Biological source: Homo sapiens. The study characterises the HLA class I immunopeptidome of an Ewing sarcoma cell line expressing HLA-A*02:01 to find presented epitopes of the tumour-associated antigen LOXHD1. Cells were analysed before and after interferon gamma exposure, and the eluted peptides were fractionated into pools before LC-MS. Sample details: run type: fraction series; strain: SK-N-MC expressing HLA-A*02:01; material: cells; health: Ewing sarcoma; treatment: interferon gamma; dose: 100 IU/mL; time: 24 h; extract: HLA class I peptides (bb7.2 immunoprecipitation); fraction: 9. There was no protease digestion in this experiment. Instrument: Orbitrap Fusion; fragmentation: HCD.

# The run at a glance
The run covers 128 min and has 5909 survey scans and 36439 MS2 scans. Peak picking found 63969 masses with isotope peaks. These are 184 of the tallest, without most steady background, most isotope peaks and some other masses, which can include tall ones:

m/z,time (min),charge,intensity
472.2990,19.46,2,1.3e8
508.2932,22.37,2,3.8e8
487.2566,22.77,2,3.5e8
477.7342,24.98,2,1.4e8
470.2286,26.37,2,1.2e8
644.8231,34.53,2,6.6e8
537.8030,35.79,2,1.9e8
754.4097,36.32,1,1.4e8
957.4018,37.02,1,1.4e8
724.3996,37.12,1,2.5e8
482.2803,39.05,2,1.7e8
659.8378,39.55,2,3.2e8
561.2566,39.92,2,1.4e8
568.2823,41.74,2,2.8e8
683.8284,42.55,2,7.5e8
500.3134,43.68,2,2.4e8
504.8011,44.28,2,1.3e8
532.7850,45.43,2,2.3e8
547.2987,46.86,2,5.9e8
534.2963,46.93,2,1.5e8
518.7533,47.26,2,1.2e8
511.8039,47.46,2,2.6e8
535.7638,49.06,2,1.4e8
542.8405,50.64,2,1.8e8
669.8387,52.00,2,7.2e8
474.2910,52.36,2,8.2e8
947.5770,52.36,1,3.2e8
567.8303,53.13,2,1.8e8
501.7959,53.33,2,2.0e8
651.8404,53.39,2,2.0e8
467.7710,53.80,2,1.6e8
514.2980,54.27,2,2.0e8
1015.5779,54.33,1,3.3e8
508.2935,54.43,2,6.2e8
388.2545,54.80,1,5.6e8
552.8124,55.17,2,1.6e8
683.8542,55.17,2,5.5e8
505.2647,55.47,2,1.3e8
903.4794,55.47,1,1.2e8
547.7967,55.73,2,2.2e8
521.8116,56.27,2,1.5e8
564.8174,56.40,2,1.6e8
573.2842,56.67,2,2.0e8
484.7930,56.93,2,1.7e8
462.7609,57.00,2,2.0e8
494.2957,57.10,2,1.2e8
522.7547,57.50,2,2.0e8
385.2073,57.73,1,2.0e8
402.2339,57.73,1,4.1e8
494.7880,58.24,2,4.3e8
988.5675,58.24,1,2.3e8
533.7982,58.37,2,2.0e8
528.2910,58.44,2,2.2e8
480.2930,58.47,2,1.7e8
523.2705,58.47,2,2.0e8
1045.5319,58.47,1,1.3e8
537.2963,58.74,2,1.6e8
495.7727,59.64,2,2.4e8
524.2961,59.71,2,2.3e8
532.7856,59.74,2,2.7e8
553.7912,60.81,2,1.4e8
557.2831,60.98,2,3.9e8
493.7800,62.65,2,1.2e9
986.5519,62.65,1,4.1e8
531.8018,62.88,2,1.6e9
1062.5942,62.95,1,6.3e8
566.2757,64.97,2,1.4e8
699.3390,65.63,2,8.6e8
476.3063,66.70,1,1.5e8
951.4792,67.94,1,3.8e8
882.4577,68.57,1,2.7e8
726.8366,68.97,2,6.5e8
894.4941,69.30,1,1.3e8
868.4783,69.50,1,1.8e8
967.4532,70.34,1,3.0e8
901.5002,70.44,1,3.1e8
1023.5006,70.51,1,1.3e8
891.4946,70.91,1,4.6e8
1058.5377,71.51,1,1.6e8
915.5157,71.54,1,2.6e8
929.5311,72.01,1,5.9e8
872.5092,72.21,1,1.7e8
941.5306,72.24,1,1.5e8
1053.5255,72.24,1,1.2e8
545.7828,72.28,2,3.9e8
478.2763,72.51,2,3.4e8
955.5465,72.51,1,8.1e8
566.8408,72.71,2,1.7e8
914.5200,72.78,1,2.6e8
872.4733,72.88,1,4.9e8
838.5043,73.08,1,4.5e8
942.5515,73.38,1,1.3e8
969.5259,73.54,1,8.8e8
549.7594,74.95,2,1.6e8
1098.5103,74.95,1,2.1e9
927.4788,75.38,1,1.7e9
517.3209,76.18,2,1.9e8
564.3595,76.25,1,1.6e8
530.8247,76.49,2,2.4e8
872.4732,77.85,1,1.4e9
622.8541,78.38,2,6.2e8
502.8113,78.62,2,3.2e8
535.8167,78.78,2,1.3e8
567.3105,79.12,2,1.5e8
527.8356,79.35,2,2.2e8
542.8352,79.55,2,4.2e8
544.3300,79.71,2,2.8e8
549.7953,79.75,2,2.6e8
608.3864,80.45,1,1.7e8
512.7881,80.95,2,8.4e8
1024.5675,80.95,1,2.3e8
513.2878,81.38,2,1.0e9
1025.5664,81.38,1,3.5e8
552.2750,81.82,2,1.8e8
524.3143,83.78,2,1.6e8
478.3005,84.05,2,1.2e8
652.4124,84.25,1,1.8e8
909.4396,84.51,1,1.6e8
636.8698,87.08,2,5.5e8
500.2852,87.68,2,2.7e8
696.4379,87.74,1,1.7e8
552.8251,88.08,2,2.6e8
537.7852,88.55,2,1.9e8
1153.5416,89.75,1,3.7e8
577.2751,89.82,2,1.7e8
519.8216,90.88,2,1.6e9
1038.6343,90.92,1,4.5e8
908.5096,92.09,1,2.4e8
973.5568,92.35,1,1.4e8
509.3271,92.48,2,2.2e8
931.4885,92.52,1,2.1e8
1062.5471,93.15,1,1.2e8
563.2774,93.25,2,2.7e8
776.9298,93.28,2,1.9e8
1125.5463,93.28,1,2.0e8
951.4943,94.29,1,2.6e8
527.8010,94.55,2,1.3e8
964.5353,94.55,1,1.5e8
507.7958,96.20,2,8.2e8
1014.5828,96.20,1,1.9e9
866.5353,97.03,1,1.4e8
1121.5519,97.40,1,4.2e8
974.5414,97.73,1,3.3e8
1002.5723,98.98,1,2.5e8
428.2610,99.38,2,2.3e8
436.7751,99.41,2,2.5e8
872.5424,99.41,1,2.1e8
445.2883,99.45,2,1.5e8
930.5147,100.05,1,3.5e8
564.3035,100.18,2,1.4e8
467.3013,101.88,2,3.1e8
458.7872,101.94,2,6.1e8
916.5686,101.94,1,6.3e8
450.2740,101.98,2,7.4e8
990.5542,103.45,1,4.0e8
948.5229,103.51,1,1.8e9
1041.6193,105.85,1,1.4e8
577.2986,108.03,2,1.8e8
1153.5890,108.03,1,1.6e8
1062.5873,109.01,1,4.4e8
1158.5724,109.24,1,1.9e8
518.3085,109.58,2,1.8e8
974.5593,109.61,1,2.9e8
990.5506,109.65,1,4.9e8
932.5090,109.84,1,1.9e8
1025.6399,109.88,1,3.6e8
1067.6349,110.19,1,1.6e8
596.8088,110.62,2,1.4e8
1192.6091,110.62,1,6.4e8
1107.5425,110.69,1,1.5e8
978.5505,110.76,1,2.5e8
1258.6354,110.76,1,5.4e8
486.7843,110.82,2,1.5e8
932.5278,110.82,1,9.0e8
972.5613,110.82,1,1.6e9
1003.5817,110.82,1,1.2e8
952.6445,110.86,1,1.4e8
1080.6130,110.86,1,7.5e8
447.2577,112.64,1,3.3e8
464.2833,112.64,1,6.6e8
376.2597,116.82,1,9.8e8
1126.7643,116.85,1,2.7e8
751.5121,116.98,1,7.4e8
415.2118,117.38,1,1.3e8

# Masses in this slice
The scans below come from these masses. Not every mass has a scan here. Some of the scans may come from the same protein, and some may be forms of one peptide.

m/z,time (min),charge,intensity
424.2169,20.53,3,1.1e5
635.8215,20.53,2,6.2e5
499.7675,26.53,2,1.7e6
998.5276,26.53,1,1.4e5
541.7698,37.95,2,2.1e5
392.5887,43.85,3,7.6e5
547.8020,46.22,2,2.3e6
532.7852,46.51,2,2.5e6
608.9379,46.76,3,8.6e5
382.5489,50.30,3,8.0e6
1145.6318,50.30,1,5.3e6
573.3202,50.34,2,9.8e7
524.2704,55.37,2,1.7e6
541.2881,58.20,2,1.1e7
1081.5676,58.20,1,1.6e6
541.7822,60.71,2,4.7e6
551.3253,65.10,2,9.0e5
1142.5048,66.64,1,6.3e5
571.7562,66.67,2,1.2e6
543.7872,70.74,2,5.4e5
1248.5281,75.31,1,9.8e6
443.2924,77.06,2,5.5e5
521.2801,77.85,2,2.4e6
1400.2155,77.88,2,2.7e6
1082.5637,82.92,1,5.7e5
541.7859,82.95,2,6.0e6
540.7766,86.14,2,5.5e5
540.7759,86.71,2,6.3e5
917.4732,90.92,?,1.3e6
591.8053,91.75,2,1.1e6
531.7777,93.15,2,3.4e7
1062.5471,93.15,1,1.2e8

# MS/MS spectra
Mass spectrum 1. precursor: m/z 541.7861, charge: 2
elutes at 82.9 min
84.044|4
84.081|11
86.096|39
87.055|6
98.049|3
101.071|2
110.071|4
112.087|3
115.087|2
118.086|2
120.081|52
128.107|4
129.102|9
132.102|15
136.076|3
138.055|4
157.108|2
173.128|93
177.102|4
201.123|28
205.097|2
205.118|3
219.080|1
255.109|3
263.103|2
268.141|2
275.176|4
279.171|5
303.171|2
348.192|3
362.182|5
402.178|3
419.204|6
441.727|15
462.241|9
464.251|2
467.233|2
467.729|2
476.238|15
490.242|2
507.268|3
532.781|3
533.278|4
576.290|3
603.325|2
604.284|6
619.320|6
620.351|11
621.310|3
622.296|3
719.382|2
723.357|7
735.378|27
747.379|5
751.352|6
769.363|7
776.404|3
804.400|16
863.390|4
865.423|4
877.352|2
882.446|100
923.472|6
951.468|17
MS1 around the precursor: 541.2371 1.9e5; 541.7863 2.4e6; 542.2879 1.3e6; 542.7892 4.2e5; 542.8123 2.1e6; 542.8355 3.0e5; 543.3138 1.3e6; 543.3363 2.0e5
Assignments: 132.102 -> y1 | 279.171 -> y2 | 464.251 -> y4 | 620.351 -> y5 | 735.378 -> y6 | 882.446 -> y7 | 441.727 -> y7^2+ | 201.123 -> b2 | 348.192 -> b3 | 619.320 -> b5 | 747.379 -> b6 | 804.400 -> b7 | 951.468 -> b8 | 476.238 -> b8^2+ | 603.325 -> y5-NH3 | 865.423 -> y7-NH3 | 467.233 -> b8-H2O^2+ | 467.729 -> b8-NH3^2+ | 173.128 -> a2 | 719.382 -> a6 | 776.404 -> a7 | 923.472 -> a8 | 532.781 -> parent-H2O^2+ | 177.102 -> GF-CO internal | 205.097 -> GF internal | 263.103 -> FD internal | 419.204 -> FDR internal | 84.044 -> Q-NH3 immonium | 86.096 -> L/I immonium | 101.071 -> Q immonium | 112.087 -> R-NH3 immonium | 120.081 -> F immonium | 533.278 -> parent-H2O^2+ iso1
Matches:
1) SLFDRQGFL 0.99

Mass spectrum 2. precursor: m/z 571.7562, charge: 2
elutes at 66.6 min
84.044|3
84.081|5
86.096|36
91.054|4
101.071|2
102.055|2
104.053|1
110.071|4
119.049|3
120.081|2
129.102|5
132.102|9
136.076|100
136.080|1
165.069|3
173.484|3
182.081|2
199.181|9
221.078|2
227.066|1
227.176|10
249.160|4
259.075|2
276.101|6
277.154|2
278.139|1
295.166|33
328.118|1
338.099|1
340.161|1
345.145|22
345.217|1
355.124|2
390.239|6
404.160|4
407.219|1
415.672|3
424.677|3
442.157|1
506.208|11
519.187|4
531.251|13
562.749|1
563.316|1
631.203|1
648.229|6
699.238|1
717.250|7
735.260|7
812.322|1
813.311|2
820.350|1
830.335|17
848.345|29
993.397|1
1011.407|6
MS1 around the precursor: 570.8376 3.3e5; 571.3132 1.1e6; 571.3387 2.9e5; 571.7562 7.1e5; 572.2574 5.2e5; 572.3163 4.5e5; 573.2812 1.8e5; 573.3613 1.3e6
Assignments: 132.102 -> y1 | 295.166 -> y2 | 276.101 -> b2 | 404.160 -> b3 | 519.187 -> b4 | 648.229 -> b5 | 735.260 -> b6 | 848.345 -> b7 | 1011.407 -> b8 | 277.154 -> y2-H2O | 390.239 -> y3-H2O | 259.075 -> b2-NH3 | 340.161 -> b3-CH4SO | 631.203 -> b5-NH3 | 717.250 -> b6-H2O | 830.335 -> b7-H2O | 993.397 -> b8-H2O | 820.350 -> a7 | 562.749 -> parent-H2O^2+ | 84.044 -> E-H2O immonium | 86.096 -> L/I immonium | 101.071 -> Q immonium | 102.055 -> E immonium | 104.053 -> M immonium | 136.076 -> Y immonium
Matches:
1) M(+15.99)QQDESIYL 0.99

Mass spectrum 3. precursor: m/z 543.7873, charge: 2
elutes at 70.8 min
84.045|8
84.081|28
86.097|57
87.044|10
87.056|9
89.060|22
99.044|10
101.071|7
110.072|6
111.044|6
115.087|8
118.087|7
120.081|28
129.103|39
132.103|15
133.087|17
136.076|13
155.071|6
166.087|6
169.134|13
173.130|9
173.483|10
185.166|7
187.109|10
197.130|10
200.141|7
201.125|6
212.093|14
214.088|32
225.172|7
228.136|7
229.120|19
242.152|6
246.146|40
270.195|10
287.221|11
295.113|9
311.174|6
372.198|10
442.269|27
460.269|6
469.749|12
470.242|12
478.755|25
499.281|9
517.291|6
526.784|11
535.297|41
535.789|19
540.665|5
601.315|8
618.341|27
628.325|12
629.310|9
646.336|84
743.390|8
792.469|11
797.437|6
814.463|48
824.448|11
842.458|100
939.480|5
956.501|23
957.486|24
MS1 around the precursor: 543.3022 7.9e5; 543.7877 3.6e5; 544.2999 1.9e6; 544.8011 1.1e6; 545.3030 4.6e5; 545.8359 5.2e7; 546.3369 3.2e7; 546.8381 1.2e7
Assignments: 132.103 -> y1 | 792.469 -> y7 | 939.480 -> y8 | 295.113 -> b2 | 242.152 -> y2-H2O | 84.045 -> Q-NH3 immonium | 84.081 -> K-NH3 immonium | 86.097 -> L/I immonium | 101.071 -> Q immonium | 120.081 -> F immonium
Matches:
1) FM(+15.99)FSGLKQI 0.45

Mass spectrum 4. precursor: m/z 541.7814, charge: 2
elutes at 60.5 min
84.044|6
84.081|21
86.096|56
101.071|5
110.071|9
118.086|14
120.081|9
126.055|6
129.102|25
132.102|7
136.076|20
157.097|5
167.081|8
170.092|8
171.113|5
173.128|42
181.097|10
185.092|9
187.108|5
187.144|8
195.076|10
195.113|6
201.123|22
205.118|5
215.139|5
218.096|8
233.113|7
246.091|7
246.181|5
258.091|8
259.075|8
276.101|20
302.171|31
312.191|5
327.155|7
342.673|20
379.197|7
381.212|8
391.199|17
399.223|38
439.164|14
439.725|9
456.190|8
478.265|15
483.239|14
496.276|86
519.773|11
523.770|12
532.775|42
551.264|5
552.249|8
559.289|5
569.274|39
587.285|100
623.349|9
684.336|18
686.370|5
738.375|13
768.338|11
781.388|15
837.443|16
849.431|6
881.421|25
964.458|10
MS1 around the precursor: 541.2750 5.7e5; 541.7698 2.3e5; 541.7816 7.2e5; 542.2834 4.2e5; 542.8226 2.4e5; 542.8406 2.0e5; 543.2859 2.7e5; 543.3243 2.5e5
Assignments: 118.086 -> y1 | 205.118 -> y2 | 302.171 -> y3 | 399.223 -> y4 | 496.276 -> y5 | 276.101 -> b2 | 587.285 -> b5 | 684.336 -> b6 | 781.388 -> b7 | 187.108 -> y2-H2O | 381.212 -> y4-H2O | 478.265 -> y5-H2O | 258.091 -> b2-H2O | 259.075 -> b2-NH3 | 456.190 -> b4-H2O | 569.274 -> b5-H2O | 101.071 -> a1 | 559.289 -> a5 | 532.775 -> parent-H2O^2+ | 157.097 -> PS-CO internal | 167.081 -> PS-H2O internal | 185.092 -> PS internal | 187.144 -> TL-CO internal | 195.113 -> PP internal | 215.139 -> TL internal | 312.191 -> PTL internal | 379.197 -> PPPS internal | 84.044 -> Q-NH3 immonium | 86.096 -> L/I immonium
Matches:
1) QM(+15.99)PTLPPPSV 0.99

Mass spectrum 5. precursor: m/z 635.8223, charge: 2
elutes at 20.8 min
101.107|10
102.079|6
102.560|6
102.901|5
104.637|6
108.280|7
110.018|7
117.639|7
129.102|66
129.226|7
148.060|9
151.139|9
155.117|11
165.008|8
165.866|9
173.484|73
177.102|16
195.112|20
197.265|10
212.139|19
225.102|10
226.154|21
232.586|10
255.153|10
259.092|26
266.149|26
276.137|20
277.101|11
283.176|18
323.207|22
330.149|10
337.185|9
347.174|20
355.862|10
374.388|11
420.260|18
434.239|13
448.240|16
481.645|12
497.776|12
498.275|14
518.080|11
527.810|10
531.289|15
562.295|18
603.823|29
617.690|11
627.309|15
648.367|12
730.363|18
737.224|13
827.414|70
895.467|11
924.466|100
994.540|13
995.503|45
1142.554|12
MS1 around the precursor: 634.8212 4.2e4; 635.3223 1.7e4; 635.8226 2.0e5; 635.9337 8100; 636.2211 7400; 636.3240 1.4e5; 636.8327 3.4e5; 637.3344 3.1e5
Assignments: 148.060 -> y1 | 277.101 -> y2 | 730.363 -> y6 | 827.414 -> y7 | 924.466 -> y8 | 995.503 -> y9 | 276.137 -> b2 | 347.174 -> b3 | 895.467 -> b8 | 448.240 -> b8^2+ | 994.540 -> b9 | 497.776 -> b9^2+ | 562.295 -> b10^2+ | 259.092 -> y2-H2O | 212.139 -> b2-CH4SO | 283.176 -> b3-CH4SO | 330.149 -> b3-NH3 | 101.107 -> a1 | 603.823 -> parent-CH4SO^2+ | 627.309 -> parent-NH3^2+ | 195.112 -> PP internal | 226.154 -> PK internal | 266.149 -> APP internal | 323.207 -> PPK internal | 420.260 -> PPPK internal | 648.367 -> PPPKEV internal | 498.275 -> b9^2+ iso1
Matches:
1) KM(+15.99)APPPKEVEE 0.99

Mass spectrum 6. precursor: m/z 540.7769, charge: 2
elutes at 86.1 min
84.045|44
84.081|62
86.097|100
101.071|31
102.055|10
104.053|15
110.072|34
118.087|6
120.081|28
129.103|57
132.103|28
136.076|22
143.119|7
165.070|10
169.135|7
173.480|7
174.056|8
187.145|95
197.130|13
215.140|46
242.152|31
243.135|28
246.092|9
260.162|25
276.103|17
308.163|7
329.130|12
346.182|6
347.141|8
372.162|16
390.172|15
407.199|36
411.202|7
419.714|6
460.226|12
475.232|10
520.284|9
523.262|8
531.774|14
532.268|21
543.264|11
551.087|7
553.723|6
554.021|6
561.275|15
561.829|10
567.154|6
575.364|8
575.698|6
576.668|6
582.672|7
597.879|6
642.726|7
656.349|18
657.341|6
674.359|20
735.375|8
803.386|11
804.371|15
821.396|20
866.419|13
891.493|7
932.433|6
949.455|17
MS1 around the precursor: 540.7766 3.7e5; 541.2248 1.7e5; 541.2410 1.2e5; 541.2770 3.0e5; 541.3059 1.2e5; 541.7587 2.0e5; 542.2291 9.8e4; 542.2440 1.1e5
Assignments: 132.103 -> y1 | 260.162 -> y2 | 407.199 -> y3 | 520.284 -> y4 | 735.375 -> y6 | 866.419 -> y7 | 215.140 -> b2 | 346.182 -> b3 | 460.226 -> b4 | 561.275 -> b5 | 674.359 -> b6 | 821.396 -> b7 | 949.455 -> b8 | 242.152 -> y2-H2O | 243.135 -> y2-NH3 | 390.172 -> y3-NH3 | 197.130 -> b2-H2O | 543.264 -> b5-H2O | 656.349 -> b6-H2O | 803.386 -> b7-H2O | 804.371 -> b7-NH3 | 932.433 -> b8-NH3 | 187.145 -> a2 | 531.774 -> parent-H2O^2+ | 532.268 -> parent-NH3^2+ | 246.092 -> MN internal | 276.103 -> M(+15.99)Q internal | 329.130 -> MNT-H2O internal | 347.141 -> MNT internal | 84.045 -> Q-NH3 immonium | 86.097 -> L/I immonium | 101.071 -> Q immonium | 104.053 -> M immonium
Matches:
1) TLMNTIM(+15.99)QL 0.99

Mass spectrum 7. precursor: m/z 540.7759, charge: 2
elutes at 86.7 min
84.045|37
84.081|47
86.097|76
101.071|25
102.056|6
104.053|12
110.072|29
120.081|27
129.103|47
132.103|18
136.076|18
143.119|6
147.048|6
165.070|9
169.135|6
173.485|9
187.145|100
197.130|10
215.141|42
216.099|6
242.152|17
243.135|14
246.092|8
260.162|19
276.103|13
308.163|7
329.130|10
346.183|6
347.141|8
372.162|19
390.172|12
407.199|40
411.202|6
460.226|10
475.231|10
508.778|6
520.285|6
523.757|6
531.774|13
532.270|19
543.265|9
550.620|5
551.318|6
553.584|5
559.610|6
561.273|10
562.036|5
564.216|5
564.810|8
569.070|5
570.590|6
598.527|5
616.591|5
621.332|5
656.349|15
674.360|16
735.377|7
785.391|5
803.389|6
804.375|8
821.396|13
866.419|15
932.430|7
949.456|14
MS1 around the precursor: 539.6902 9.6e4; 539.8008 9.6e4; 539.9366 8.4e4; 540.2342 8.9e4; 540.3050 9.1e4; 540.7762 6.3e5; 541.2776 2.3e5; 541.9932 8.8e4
The same precursor as scan 6. Recurring here: scan 6's b7, b8, y1, y2, y3, y4, y6 and y7.
Assignments: 132.103 -> y1 | 260.162 -> y2 | 407.199 -> y3 | 520.285 -> y4 | 621.332 -> y5 | 735.377 -> y6 | 866.419 -> y7 | 215.141 -> b2 | 346.183 -> b3 | 460.226 -> b4 | 561.273 -> b5 | 674.360 -> b6 | 821.396 -> b7 | 949.456 -> b8 | 242.152 -> y2-H2O | 243.135 -> y2-NH3 | 390.172 -> y3-NH3 | 197.130 -> b2-H2O | 543.265 -> b5-H2O | 656.349 -> b6-H2O | 803.389 -> b7-H2O | 804.375 -> b7-NH3 | 932.430 -> b8-NH3 | 187.145 -> a2 | 508.778 -> parent-CH4SO^2+ | 531.774 -> parent-H2O^2+ | 532.270 -> parent-NH3^2+ | 216.099 -> NT internal | 246.092 -> MN internal | 276.103 -> M(+15.99)Q internal | 329.130 -> MNT-H2O internal | 347.141 -> MNT internal | 84.045 -> Q-NH3 immonium | 86.097 -> L/I immonium | 101.071 -> Q immonium | 104.053 -> M immonium
Matches:
1) TLMNTIM(+15.99)QL 0.99

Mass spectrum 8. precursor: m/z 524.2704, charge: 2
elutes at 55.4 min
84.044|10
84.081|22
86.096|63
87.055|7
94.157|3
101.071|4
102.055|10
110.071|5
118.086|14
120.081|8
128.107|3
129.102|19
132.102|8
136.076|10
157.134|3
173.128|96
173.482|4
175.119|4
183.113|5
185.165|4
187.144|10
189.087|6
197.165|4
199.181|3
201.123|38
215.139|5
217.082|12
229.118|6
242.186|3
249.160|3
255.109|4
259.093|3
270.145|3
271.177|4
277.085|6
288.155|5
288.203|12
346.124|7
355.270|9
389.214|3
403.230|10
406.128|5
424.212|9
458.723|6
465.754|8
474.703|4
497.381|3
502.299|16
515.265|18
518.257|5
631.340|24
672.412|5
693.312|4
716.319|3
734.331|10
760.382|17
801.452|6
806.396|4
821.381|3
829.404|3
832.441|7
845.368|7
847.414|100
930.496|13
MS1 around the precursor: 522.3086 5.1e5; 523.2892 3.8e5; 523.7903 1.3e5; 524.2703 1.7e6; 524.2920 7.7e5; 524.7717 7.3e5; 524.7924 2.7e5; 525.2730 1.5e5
Assignments: 132.102 -> y1 | 288.203 -> y2 | 403.230 -> y3 | 502.299 -> y4 | 631.340 -> y5 | 760.382 -> y6 | 847.414 -> y7 | 424.212 -> y7^2+ | 201.123 -> b2 | 288.155 -> b3 | 458.723 -> b8^2+ | 271.177 -> y2-NH3 | 829.404 -> y7-H2O | 183.113 -> b2-H2O | 270.145 -> b3-H2O | 173.128 -> a2 | 515.265 -> parent-H2O^2+ | 189.087 -> SE-CO internal | 217.082 -> SE internal | 229.118 -> EV internal | 259.093 -> EE internal | 346.124 -> SEE internal | 84.044 -> E-H2O immonium | 86.096 -> L/I immonium | 102.055 -> E immonium
Matches:
1) SLSEEVDRL 0.99
Looks chimeric with: KIIGIM(+15.99)EEV (2+), giving 118.086 -> y1 | 242.186 -> b2 | 355.270 -> b3 | 672.412 -> b6 | 693.312 -> y6 | 801.452 -> b7 | 806.396 -> y7 | 930.496 -> b8

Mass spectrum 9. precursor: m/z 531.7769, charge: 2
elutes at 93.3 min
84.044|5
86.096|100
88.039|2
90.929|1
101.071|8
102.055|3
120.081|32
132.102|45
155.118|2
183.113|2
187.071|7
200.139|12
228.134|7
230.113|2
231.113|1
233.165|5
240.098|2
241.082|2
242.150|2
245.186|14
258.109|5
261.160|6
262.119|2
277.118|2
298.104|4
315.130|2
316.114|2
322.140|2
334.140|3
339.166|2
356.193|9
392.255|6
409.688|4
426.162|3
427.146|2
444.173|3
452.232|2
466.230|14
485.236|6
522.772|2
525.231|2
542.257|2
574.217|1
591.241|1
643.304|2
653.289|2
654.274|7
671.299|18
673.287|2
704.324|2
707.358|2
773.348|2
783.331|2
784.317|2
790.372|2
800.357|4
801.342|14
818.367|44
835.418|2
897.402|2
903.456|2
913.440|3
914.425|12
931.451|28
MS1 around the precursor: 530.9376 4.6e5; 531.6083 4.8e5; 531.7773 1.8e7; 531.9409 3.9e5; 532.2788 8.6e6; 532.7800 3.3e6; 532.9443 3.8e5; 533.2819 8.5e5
Assignments: 132.102 -> y1 | 245.186 -> y2 | 392.255 -> y3 | 707.358 -> y6 | 835.418 -> y7 | 228.134 -> b2 | 356.193 -> b3 | 485.236 -> b4 | 542.257 -> b5 | 671.299 -> b6 | 818.367 -> b7 | 931.451 -> b8 | 339.166 -> b3-NH3 | 525.231 -> b5-NH3 | 653.289 -> b6-H2O | 654.274 -> b6-NH3 | 800.357 -> b7-H2O | 801.342 -> b7-NH3 | 913.440 -> b8-H2O | 914.425 -> b8-NH3 | 200.139 -> a2 | 643.304 -> a6 | 790.372 -> a7 | 903.456 -> a8 | 522.772 -> parent-H2O^2+ | 187.071 -> EG internal | 230.113 -> QE-CO internal | 233.165 -> FL-CO internal | 240.098 -> QE-H2O internal | 242.150 -> LQ internal | 258.109 -> QE internal | 261.160 -> FL internal | 277.118 -> EF internal | 298.104 -> EGE-H2O internal | 315.130 -> QEG internal | 316.114 -> EGE internal | 334.140 -> GEF internal | 444.173 -> QEGE internal | 84.044 -> E-H2O immonium | 86.096 -> L/I immonium | 101.071 -> Q immonium | 102.055 -> E immonium | 120.081 -> F immonium
Matches:
1) NLQEGEFLL 0.99

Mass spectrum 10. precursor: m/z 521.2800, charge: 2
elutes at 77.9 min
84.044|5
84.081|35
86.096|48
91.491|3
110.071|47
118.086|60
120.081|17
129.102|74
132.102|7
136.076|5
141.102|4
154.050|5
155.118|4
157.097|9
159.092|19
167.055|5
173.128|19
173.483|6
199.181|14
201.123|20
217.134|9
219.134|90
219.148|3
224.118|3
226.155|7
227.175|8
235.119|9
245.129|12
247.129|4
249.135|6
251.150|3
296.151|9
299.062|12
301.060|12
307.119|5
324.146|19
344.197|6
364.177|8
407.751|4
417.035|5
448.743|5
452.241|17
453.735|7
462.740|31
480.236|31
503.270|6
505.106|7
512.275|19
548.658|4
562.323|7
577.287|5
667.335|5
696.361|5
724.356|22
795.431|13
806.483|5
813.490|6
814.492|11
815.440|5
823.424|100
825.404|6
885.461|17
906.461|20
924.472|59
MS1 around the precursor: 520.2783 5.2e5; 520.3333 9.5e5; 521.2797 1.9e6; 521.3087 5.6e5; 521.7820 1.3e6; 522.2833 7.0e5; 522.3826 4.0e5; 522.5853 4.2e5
Assignments: 118.086 -> y1 | 219.134 -> y2 | 562.323 -> y5 | 885.461 -> y7 | 157.097 -> b2 | 480.236 -> b4 | 577.287 -> b5 | 724.356 -> b6 | 823.424 -> b7 | 924.472 -> b8 | 462.740 -> b8^2+ | 201.123 -> y2-H2O | 906.461 -> b8-H2O | 453.735 -> b8-H2O^2+ | 129.102 -> a2 | 452.241 -> a4 | 696.361 -> a6 | 795.431 -> a7 | 512.275 -> parent-H2O^2+ | 217.134 -> PF-CO internal | 235.119 -> HP internal | 245.129 -> PF internal | 296.151 -> WH-CO internal | 324.146 -> WH internal | 344.197 -> PFV internal | 110.071 -> H immonium | 120.081 -> F immonium | 159.092 -> W immonium
Matches:
1) GVWHPFVTV 0.99

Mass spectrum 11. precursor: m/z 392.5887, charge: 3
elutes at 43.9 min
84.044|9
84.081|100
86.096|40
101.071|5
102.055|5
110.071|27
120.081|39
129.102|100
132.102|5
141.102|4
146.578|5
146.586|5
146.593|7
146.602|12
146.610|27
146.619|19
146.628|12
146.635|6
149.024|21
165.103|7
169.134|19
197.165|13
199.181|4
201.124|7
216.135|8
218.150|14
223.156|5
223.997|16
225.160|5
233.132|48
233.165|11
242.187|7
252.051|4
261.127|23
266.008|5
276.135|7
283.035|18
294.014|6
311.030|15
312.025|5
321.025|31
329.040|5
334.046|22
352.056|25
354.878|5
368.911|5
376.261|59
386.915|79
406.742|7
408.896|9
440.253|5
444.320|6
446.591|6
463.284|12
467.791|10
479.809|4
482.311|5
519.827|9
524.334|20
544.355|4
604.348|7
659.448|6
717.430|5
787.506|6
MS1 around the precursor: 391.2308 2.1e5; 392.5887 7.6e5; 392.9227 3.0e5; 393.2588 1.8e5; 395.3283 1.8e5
Assignments: 218.150 -> y2 | 444.320 -> y4 | 659.448 -> y6 | 787.506 -> y7 | 467.791 -> y8^2+ | 524.334 -> y9^2+ | 242.187 -> b2 | 604.348 -> b5 | 479.809 -> b8^2+ | 201.124 -> y2-NH3 | 225.160 -> b2-NH3 | 386.915 -> parent-NH3^3+ | 84.044 -> Q-NH3 immonium | 84.081 -> K-NH3 immonium | 86.096 -> L/I immonium | 101.071 -> Q immonium | 120.081 -> F immonium
Matches:
1) KLFQSKLLKA 0.50
2) KLFQSKLIKA 0.50

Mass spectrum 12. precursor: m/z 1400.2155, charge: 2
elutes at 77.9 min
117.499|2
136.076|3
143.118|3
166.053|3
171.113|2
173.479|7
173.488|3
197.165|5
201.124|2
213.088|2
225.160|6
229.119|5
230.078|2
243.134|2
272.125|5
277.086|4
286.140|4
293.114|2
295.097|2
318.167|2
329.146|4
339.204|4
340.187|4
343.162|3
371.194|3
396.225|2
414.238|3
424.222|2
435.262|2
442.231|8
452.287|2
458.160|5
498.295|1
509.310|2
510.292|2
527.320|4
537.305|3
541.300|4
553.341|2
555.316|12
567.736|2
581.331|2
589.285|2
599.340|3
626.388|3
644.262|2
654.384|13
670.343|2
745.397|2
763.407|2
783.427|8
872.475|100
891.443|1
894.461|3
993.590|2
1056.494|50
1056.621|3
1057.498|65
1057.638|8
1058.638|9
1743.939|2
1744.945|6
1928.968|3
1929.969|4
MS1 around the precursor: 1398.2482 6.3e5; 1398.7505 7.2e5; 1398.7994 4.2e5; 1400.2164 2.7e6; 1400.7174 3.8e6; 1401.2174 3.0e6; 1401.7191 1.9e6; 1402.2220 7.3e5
Assignments: nothing assigned
Matches: none found

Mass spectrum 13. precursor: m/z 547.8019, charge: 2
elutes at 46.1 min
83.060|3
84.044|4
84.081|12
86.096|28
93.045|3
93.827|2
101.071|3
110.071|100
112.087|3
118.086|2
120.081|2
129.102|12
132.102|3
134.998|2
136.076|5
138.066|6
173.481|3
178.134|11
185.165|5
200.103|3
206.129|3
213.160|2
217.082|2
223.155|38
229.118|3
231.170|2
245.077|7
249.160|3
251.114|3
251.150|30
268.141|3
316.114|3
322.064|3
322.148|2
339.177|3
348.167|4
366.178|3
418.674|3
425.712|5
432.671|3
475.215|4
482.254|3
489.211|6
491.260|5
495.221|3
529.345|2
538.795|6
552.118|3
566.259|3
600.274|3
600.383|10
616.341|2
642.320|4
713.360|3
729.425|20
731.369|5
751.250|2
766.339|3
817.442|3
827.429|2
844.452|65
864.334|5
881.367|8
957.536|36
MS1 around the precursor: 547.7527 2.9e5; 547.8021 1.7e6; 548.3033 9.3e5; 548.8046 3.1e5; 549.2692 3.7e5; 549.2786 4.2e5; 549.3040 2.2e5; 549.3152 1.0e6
Assignments: 132.102 -> y1 | 529.345 -> y4 | 600.383 -> y5 | 729.425 -> y6 | 844.452 -> y7 | 957.536 -> y8 | 251.150 -> b2 | 366.178 -> b3 | 495.221 -> b4 | 566.259 -> b5 | 425.712 -> b7^2+ | 482.254 -> b8^2+ | 827.429 -> y7-NH3 | 348.167 -> b3-H2O | 223.155 -> a2 | 538.795 -> parent-H2O^2+ | 200.103 -> AQ internal | 217.082 -> DE-CO internal | 229.118 -> LD internal | 245.077 -> DE internal | 316.114 -> DEA internal | 84.044 -> E-H2O immonium | 86.096 -> L/I immonium | 101.071 -> Q immonium | 110.071 -> H immonium | 112.087 -> R-NH3 immonium
Matches:
1) HLDEAQRLL 0.99

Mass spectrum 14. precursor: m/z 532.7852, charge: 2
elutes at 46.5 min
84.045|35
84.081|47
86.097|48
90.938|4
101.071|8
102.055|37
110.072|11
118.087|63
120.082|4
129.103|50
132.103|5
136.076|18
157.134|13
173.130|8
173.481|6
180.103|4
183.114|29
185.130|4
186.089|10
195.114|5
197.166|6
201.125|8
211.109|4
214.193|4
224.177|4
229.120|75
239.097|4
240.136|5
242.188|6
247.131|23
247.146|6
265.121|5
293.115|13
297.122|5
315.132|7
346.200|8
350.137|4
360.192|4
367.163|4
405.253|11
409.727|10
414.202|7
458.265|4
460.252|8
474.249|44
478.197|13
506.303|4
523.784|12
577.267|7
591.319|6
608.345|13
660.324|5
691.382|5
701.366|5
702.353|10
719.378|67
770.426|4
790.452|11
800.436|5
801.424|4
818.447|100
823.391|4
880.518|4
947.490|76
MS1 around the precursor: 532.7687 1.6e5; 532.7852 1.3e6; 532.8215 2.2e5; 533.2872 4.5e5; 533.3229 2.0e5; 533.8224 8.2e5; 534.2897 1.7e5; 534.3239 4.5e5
Assignments: 118.087 -> y1 | 247.131 -> y2 | 346.200 -> y3 | 660.324 -> y6 | 823.391 -> y7 | 242.188 -> b2 | 405.253 -> b3 | 591.319 -> b5 | 719.378 -> b6 | 360.192 -> b6^2+ | 818.447 -> b7 | 409.727 -> b7^2+ | 947.490 -> b8 | 474.249 -> b8^2+ | 229.120 -> y2-H2O | 224.177 -> b2-H2O | 701.366 -> b6-H2O | 702.353 -> b6-NH3 | 800.436 -> b7-H2O | 801.424 -> b7-NH3 | 214.193 -> a2 | 691.382 -> a6 | 790.452 -> a7 | 523.784 -> parent-H2O^2+ | 186.089 -> GQ internal | 265.121 -> YE-CO internal | 293.115 -> YE internal | 297.122 -> EGQ-H2O internal | 315.132 -> EGQ internal | 350.137 -> YEG internal | 414.202 -> EGQV internal | 478.197 -> YEGQ internal | 84.045 -> E-H2O immonium | 84.081 -> K-NH3 immonium | 86.097 -> L/I immonium | 101.071 -> Q immonium | 102.055 -> E immonium | 136.076 -> Y immonium
Matches:
1) KIYEGQVEV 0.99

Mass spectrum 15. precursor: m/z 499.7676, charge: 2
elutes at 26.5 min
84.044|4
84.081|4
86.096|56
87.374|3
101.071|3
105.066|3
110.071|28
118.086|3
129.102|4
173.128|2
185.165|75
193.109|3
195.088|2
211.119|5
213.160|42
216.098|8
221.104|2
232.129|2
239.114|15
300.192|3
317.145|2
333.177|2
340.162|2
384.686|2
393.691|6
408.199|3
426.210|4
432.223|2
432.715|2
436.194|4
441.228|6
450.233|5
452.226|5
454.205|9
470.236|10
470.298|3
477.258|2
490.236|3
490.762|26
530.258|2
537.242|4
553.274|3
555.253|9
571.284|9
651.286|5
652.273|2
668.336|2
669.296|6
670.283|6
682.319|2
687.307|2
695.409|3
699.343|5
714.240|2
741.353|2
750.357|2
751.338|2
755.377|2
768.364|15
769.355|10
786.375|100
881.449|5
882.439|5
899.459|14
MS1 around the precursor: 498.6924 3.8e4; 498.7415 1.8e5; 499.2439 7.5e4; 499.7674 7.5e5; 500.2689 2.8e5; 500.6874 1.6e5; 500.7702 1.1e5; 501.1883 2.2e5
Assignments: 118.086 -> y1 | 232.129 -> y2 | 333.177 -> y3 | 470.236 -> y4 | 571.284 -> y5 | 699.343 -> y6 | 786.375 -> y7 | 393.691 -> y7^2+ | 899.459 -> y8 | 450.233 -> y8^2+ | 213.160 -> b2 | 300.192 -> b3 | 881.449 -> b8 | 441.228 -> b8^2+ | 452.226 -> y4-H2O | 553.274 -> y5-H2O | 682.319 -> y6-NH3 | 768.364 -> y7-H2O | 769.355 -> y7-NH3 | 384.686 -> y7-H2O^2+ | 882.439 -> y8-NH3 | 432.223 -> b8-H2O^2+ | 432.715 -> b8-NH3^2+ | 185.165 -> a2 | 490.762 -> parent-H2O^2+ | 211.119 -> TH-CO internal | 216.098 -> SQ internal | 221.104 -> TH-H2O internal | 239.114 -> TH internal | 317.145 -> SQT internal | 340.162 -> THT internal | 454.205 -> SQTH internal | 84.044 -> Q-NH3 immonium | 86.096 -> L/I immonium | 101.071 -> Q immonium | 110.071 -> H immonium
Matches:
1) VLSQTHTNV 0.99

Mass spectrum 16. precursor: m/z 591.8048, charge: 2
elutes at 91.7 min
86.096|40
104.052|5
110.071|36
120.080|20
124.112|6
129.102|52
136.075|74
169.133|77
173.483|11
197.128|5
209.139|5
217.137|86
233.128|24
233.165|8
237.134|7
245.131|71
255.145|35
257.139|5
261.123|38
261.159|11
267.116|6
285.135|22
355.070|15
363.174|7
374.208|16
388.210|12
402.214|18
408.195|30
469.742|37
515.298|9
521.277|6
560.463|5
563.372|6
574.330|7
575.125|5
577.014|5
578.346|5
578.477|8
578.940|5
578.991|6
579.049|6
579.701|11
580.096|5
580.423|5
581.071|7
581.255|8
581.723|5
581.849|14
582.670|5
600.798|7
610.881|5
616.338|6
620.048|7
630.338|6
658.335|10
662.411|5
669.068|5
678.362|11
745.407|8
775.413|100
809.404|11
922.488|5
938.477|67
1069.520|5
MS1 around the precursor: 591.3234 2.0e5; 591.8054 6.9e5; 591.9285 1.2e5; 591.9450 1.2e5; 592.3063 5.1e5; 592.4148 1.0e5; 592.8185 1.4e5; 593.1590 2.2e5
Assignments: 255.145 -> y2 | 402.214 -> y3 | 515.298 -> y4 | 678.362 -> y5 | 775.413 -> y6 | 388.210 -> y6^2+ | 938.477 -> y7 | 469.742 -> y7^2+ | 1069.520 -> y8 | 245.131 -> b2 | 408.195 -> b3 | 237.134 -> y2-H2O | 217.137 -> a2 | 233.128 -> YP-CO internal | 233.165 -> IF-CO internal | 257.139 -> FH-CO internal | 261.123 -> YP internal | 261.159 -> IF internal | 285.135 -> FH internal | 374.208 -> PYI internal | 521.277 -> PYIF internal | 658.335 -> PYIFH internal | 86.096 -> L/I immonium | 104.052 -> M immonium | 110.071 -> H immonium | 120.080 -> F immonium | 136.075 -> Y immonium
Matches:
1) LMYPYIFHV 0.99

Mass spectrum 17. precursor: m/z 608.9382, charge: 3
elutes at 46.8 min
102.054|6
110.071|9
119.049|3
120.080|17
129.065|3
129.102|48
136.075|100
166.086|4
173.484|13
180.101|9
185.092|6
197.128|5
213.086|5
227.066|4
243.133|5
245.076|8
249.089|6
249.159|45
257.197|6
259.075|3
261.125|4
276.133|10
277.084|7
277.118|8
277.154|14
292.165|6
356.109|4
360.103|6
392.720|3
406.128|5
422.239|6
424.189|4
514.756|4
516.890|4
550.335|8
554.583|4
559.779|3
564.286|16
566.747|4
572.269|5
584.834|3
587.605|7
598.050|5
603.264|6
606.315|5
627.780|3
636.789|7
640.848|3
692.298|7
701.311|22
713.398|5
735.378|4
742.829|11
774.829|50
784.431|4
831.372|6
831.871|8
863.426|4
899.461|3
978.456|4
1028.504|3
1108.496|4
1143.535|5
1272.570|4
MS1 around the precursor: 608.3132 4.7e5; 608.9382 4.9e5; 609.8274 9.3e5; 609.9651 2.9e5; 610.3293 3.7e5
Assignments: 166.086 -> y1 | 422.239 -> y3 | 550.335 -> y4 | 713.398 -> y5 | 784.431 -> y6 | 392.720 -> y6^2+ | 899.461 -> y7 | 1028.504 -> y8 | 514.756 -> y8^2+ | 1143.535 -> y9 | 572.269 -> y9^2+ | 1272.570 -> y10 | 636.789 -> y10^2+ | 701.311 -> y11^2+ | 774.829 -> y12^2+ | 516.890 -> y12^3+ | 831.372 -> y13^2+ | 554.583 -> y13^3+ | 277.154 -> b2 | 424.189 -> b3 | 276.133 -> y2-H2O | 277.118 -> y2-NH3 | 627.780 -> y10-H2O^2+ | 742.829 -> y12-CH4SO^2+ | 249.159 -> a2 | 587.605 -> parent-CH4SO^3+ | 603.264 -> parent-NH3^3+ | 227.066 -> ED-H2O internal | 245.076 -> ED internal | 249.089 -> M(+15.99)E-CO internal | 257.197 -> KK internal | 259.075 -> M(+15.99)E-H2O internal | 261.125 -> LM(+15.99) internal | 277.084 -> M(+15.99)E internal | 292.165 -> YK internal | 360.103 -> DED internal | 406.128 -> M(+15.99)EE internal | 102.054 -> E immonium | 120.080 -> F immonium | 136.075 -> Y immonium | 831.871 -> y13^2+ iso1
Matches:
1) YLM(+15.99)EEDEDAYKKQF 0.99

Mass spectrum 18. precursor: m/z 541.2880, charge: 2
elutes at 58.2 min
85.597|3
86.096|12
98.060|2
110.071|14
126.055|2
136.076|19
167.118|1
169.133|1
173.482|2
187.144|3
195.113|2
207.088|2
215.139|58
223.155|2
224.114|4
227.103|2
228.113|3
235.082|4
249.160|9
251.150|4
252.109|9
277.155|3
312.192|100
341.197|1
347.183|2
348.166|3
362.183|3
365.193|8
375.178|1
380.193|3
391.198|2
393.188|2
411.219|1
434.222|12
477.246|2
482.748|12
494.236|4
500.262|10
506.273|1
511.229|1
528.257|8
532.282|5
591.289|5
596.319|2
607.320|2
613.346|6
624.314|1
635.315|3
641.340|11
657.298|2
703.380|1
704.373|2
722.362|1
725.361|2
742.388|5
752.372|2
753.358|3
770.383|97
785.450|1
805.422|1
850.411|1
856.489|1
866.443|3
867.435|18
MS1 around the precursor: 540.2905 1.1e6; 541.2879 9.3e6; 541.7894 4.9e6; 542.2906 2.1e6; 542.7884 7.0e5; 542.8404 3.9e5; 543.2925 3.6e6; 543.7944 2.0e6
Assignments: 215.139 -> y2 | 312.192 -> y3 | 805.422 -> y7 | 277.155 -> b2 | 391.198 -> b3 | 528.257 -> b4 | 641.340 -> b5 | 770.383 -> b6 | 867.435 -> b7 | 434.222 -> b7^2+ | 482.748 -> b8^2+ | 511.229 -> b4-NH3 | 624.314 -> b5-NH3 | 752.372 -> b6-H2O | 753.358 -> b6-NH3 | 850.411 -> b7-NH3 | 249.160 -> a2 | 500.262 -> a4 | 613.346 -> a5 | 742.388 -> a6 | 532.282 -> parent-H2O^2+ | 167.118 -> PP-CO internal | 195.113 -> PP internal | 223.155 -> HL-CO internal | 224.114 -> NH-CO internal | 227.103 -> EP internal | 251.150 -> HL internal | 252.109 -> NH internal | 362.183 -> HLE-H2O internal | 365.193 -> LNH internal | 380.193 -> HLE internal | 477.246 -> HLEP internal | 494.236 -> NHLE internal | 86.096 -> L/I immonium | 110.071 -> H immonium | 136.076 -> Y immonium
Matches:
1) YLNHLEPPV 0.99

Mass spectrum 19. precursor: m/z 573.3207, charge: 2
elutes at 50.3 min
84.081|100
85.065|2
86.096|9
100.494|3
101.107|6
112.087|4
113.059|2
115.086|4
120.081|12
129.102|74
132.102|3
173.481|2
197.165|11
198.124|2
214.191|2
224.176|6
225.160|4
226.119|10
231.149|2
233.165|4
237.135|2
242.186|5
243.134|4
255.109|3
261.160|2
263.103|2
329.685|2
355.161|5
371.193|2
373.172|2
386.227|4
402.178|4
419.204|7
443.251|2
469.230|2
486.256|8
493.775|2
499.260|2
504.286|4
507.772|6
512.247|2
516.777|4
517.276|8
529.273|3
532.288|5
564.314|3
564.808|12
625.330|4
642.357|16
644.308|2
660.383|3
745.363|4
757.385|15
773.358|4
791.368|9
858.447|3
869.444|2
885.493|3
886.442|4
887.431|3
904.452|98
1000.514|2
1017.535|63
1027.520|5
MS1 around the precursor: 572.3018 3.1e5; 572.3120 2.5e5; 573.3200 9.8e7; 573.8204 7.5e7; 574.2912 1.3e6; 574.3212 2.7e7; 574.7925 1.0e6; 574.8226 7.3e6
Assignments: 132.102 -> y1 | 486.256 -> y4 | 642.357 -> y5 | 757.385 -> y6 | 904.452 -> y7 | 1017.535 -> y8 | 242.186 -> b2 | 504.286 -> b4 | 660.383 -> b5 | 885.493 -> b7 | 443.251 -> b7^2+ | 507.772 -> b8^2+ | 243.134 -> y2-H2O | 371.193 -> y3-H2O | 469.230 -> y4-NH3 | 625.330 -> y5-NH3 | 886.442 -> y7-H2O | 887.431 -> y7-NH3 | 1000.514 -> y8-NH3 | 224.176 -> b2-H2O | 225.160 -> b2-NH3 | 499.260 -> b8-NH3^2+ | 101.107 -> a1 | 214.191 -> a2 | 564.314 -> parent-H2O^2+ | 564.808 -> parent-NH3^2+ | 198.124 -> PQ-CO internal | 226.119 -> PQ internal | 233.165 -> LF-CO internal | 261.160 -> LF internal | 263.103 -> FD internal | 355.161 -> PQE internal | 419.204 -> FDR internal | 532.288 -> LFDR internal | 84.081 -> K-NH3 immonium | 86.096 -> L/I immonium | 112.087 -> R-NH3 immonium | 120.081 -> F immonium
Matches:
1) KLFDRPQEL 0.99

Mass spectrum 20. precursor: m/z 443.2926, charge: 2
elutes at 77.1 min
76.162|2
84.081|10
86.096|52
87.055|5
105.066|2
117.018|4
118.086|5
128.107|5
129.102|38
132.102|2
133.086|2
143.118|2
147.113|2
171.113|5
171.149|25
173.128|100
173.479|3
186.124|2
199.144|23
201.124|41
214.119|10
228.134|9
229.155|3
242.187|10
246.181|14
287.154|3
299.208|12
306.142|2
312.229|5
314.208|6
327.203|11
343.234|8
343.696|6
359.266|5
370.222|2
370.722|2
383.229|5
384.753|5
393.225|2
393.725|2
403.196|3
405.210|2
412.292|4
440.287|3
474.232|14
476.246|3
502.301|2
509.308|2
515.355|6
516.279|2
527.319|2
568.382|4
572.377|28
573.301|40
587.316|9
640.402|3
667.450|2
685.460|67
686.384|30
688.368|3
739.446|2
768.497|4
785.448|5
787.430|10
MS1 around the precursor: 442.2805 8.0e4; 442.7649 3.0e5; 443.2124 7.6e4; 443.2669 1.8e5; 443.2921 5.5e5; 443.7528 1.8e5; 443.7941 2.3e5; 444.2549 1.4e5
Assignments: 118.086 -> y1 | 246.181 -> y2 | 359.266 -> y3 | 515.355 -> y5 | 572.377 -> y6 | 685.460 -> y7 | 343.234 -> y7^2+ | 201.124 -> b2 | 314.208 -> b3 | 527.319 -> b6 | 640.402 -> b7 | 768.497 -> b8 | 384.753 -> b8^2+ | 229.155 -> y2-NH3 | 509.308 -> b6-H2O | 173.128 -> a2 | 143.118 -> LG-CO internal | 171.113 -> LG internal | 214.119 -> GGV internal | 228.134 -> LGG internal | 242.187 -> LK internal | 327.203 -> LGGV internal | 84.081 -> K-NH3 immonium | 86.096 -> L/I immonium
Matches:
1) SILGGVLKV 0.99

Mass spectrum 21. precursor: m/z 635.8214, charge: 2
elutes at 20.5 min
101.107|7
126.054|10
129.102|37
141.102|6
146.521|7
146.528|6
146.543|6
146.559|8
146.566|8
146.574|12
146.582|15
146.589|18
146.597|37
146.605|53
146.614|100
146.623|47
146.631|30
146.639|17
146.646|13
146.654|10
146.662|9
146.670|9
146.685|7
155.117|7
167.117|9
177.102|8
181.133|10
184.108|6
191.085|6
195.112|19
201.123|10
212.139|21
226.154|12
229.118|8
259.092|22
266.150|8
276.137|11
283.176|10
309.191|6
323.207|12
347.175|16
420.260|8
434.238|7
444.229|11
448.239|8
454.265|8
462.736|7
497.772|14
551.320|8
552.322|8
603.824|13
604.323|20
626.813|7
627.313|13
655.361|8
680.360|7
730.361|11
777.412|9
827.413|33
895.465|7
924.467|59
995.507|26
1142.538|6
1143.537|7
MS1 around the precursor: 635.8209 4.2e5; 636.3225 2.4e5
The same precursor as scan 5 and at about the same time. The peaks in common include that scan's b3, b8, b8^2+, b9^2+, y6, y7, y8 and y9.
Assignments: 730.361 -> y6 | 827.413 -> y7 | 924.467 -> y8 | 462.736 -> y8^2+ | 995.507 -> y9 | 1142.538 -> y10 | 276.137 -> b2 | 347.175 -> b3 | 444.229 -> b4 | 895.465 -> b8 | 448.239 -> b8^2+ | 497.772 -> b9^2+ | 259.092 -> y2-H2O | 212.139 -> b2-CH4SO | 283.176 -> b3-CH4SO | 101.107 -> a1 | 603.824 -> parent-CH4SO^2+ | 626.813 -> parent-H2O^2+ | 627.313 -> parent-NH3^2+ | 266.150 -> APP internal | 323.207 -> PPK internal | 420.260 -> PPPK internal | 454.265 -> PKEV internal | 551.320 -> PPKEV internal | 680.360 -> PPKEVE internal | 604.323 -> parent-CH4SO^2+ iso1 | 1143.537 -> y10 iso1
Matches:
1) KM(+15.99)APPPKEVEE 0.99

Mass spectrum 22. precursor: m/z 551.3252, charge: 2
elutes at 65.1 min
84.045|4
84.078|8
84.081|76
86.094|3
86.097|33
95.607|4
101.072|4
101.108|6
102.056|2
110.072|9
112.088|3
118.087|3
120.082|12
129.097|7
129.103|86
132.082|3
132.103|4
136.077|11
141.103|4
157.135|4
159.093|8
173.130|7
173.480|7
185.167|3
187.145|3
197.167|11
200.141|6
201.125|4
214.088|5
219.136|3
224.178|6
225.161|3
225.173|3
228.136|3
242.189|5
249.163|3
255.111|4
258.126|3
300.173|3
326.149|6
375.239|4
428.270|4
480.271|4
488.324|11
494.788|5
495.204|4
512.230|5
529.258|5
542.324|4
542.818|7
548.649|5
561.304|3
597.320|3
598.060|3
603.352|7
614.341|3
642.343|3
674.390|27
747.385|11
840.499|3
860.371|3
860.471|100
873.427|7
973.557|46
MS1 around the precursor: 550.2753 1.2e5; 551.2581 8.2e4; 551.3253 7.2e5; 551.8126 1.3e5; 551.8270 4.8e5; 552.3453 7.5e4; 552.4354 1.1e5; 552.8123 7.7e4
Assignments: 132.103 -> y1 | 219.136 -> y2 | 488.324 -> y4 | 603.352 -> y5 | 674.390 -> y6 | 860.471 -> y7 | 973.557 -> y8 | 242.189 -> b2 | 428.270 -> b3 | 614.341 -> b5 | 201.125 -> y2-H2O | 224.178 -> b2-H2O | 225.161 -> b2-NH3 | 101.108 -> a1 | 542.324 -> parent-H2O^2+ | 542.818 -> parent-NH3^2+ | 258.126 -> WA internal | 300.173 -> LW internal | 529.258 -> WADR internal | 84.081 -> K-NH3 immonium | 86.097 -> L/I immonium | 112.088 -> R-NH3 immonium | 159.093 -> W immonium
Matches:
1) KLWADRISL 0.99

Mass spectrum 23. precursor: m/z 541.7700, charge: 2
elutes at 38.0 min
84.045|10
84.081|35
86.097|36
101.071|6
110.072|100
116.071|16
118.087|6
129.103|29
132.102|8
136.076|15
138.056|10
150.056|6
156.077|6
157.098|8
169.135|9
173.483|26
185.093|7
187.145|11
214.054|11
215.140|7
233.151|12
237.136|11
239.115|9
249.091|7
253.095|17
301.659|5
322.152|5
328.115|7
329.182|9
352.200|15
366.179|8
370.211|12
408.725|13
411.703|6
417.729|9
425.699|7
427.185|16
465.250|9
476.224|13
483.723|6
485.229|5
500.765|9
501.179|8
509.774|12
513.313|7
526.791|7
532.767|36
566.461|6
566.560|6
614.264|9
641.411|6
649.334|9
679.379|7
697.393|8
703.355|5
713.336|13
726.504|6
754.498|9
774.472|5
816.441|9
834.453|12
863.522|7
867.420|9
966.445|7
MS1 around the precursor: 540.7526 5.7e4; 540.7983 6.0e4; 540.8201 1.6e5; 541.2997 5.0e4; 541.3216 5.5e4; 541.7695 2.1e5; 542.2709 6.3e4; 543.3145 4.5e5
Assignments: 132.102 -> y1 | 233.151 -> y2 | 370.211 -> y3 | 697.393 -> y6 | 834.453 -> y7 | 417.729 -> y7^2+ | 249.091 -> b2 | 501.179 -> b4 | 614.264 -> b5 | 713.336 -> b6 | 425.699 -> b7^2+ | 476.224 -> b8^2+ | 215.140 -> y2-H2O | 352.200 -> y3-H2O | 679.379 -> y6-H2O | 816.441 -> y7-H2O | 408.725 -> y7-H2O^2+ | 185.093 -> b2-CH4SO | 322.152 -> b3-CH4SO | 649.334 -> b6-CH4SO | 509.774 -> parent-CH4SO^2+ | 532.767 -> parent-H2O^2+ | 237.136 -> VH internal | 239.115 -> HT internal | 253.095 -> HD internal | 366.179 -> HDL internal | 465.250 -> HDLV internal | 86.097 -> L/I immonium | 110.072 -> H immonium
Matches:
1) TM(+15.99)HDLVHTI 0.99

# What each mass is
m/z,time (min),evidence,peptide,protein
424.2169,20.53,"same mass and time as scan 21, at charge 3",KM(+15.99)APPPKEVEE,NCL
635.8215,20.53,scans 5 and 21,KM(+15.99)APPPKEVEE,NCL
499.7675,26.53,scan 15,VLSQTHTNV,SDCCAG8
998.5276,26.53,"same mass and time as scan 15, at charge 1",VLSQTHTNV,SDCCAG8
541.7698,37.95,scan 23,TM(+15.99)HDLVHTI,SDCCAG8
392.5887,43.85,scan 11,KLFQSKLLKA (I or L uncertain),FAM120A (or a close relative)
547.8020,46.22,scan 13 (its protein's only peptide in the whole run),HLDEAQRLL,ZNF547 (or a close relative) (rests on one peptide)
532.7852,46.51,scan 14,KIYEGQVEV,RPL5
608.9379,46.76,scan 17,YLM(+15.99)EEDEDAYKKQF,RPL5
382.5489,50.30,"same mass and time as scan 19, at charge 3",KLFDRPQEL,DENND4C
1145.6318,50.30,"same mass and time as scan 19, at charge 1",KLFDRPQEL,DENND4C
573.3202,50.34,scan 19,KLFDRPQEL,DENND4C
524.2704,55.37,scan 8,SLSEEVDRL,SDCCAG8
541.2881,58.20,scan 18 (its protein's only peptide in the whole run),YLNHLEPPV,NPLOC4 (rests on one peptide)
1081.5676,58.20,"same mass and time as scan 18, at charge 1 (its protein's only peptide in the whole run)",YLNHLEPPV,NPLOC4 (rests on one peptide)
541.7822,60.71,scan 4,QM(+15.99)PTLPPPSV,SMARCA4
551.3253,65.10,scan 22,KLWADRISL,TRAPPC11
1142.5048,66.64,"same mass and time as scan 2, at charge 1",M(+15.99)QQDESIYL,AHR
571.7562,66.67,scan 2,M(+15.99)QQDESIYL,AHR
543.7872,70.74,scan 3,FM(+15.99)FSGLKQI (only a guess),"TRAPPC11, if the peptide is right"
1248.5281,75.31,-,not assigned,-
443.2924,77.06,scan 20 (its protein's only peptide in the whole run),SILGGVLKV,DOCK7 (rests on one peptide)
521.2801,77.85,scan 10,GVWHPFVTV,VWA8
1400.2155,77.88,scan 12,not assigned,-
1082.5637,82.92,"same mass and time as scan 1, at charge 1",SLFDRQGFL,DENND4C
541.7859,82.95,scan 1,SLFDRQGFL,DENND4C
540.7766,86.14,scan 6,TLMNTIM(+15.99)QL,SMARCA4 (or a close relative)
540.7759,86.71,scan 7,TLMNTIM(+15.99)QL,SMARCA4 (or a close relative)
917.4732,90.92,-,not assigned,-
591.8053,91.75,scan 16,LMYPYIFHV,FAM120A
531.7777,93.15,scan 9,NLQEGEFLL,AHR
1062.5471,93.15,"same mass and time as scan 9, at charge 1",NLQEGEFLL,AHR

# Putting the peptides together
- Scans 1 and 19: 2 peptides of DENN domain-containing protein 4C (DENND4C, Q5VZ89). These scans cover residues 597-605 and 717-725 of its 1909 residues.
- Scans 2 and 9: 2 peptides of Aryl hydrocarbon receptor (AHR, P35869). These scans cover residues 111-119 and 461-469 of its 848 residues.
- Scans 4, 6 and 7: 2 peptides of SWI/SNF-related matrix-associated actin-dependent regulator of chromatin subfamily A member 4 (SMARCA4, P51532). These scans cover residues 216-225 and 1034-1042 of its 1647 residues. 1 of the peptides could also come from a close relative.
- Scans 8, 15 and 23: 3 peptides of Serologically defined colon cancer antigen 8 (SDCCAG8, Q86SQ7). These scans cover residues 114-122, 292-300 and 693-701 of its 713 residues.
- Scans 11 and 16: 2 peptides of Constitutive coactivator of PPAR-gamma-like protein 1 (FAM120A, Q9NZB2). These scans cover residues 567-575 and 805-814 of its 1118 residues. 1 of the peptides could also come from a close relative.
- Scans 14 and 17: 2 peptides of Large ribosomal subunit protein uL18 (RPL5, P46777). These scans cover residues 117-125 and 210-223 of its 297 residues.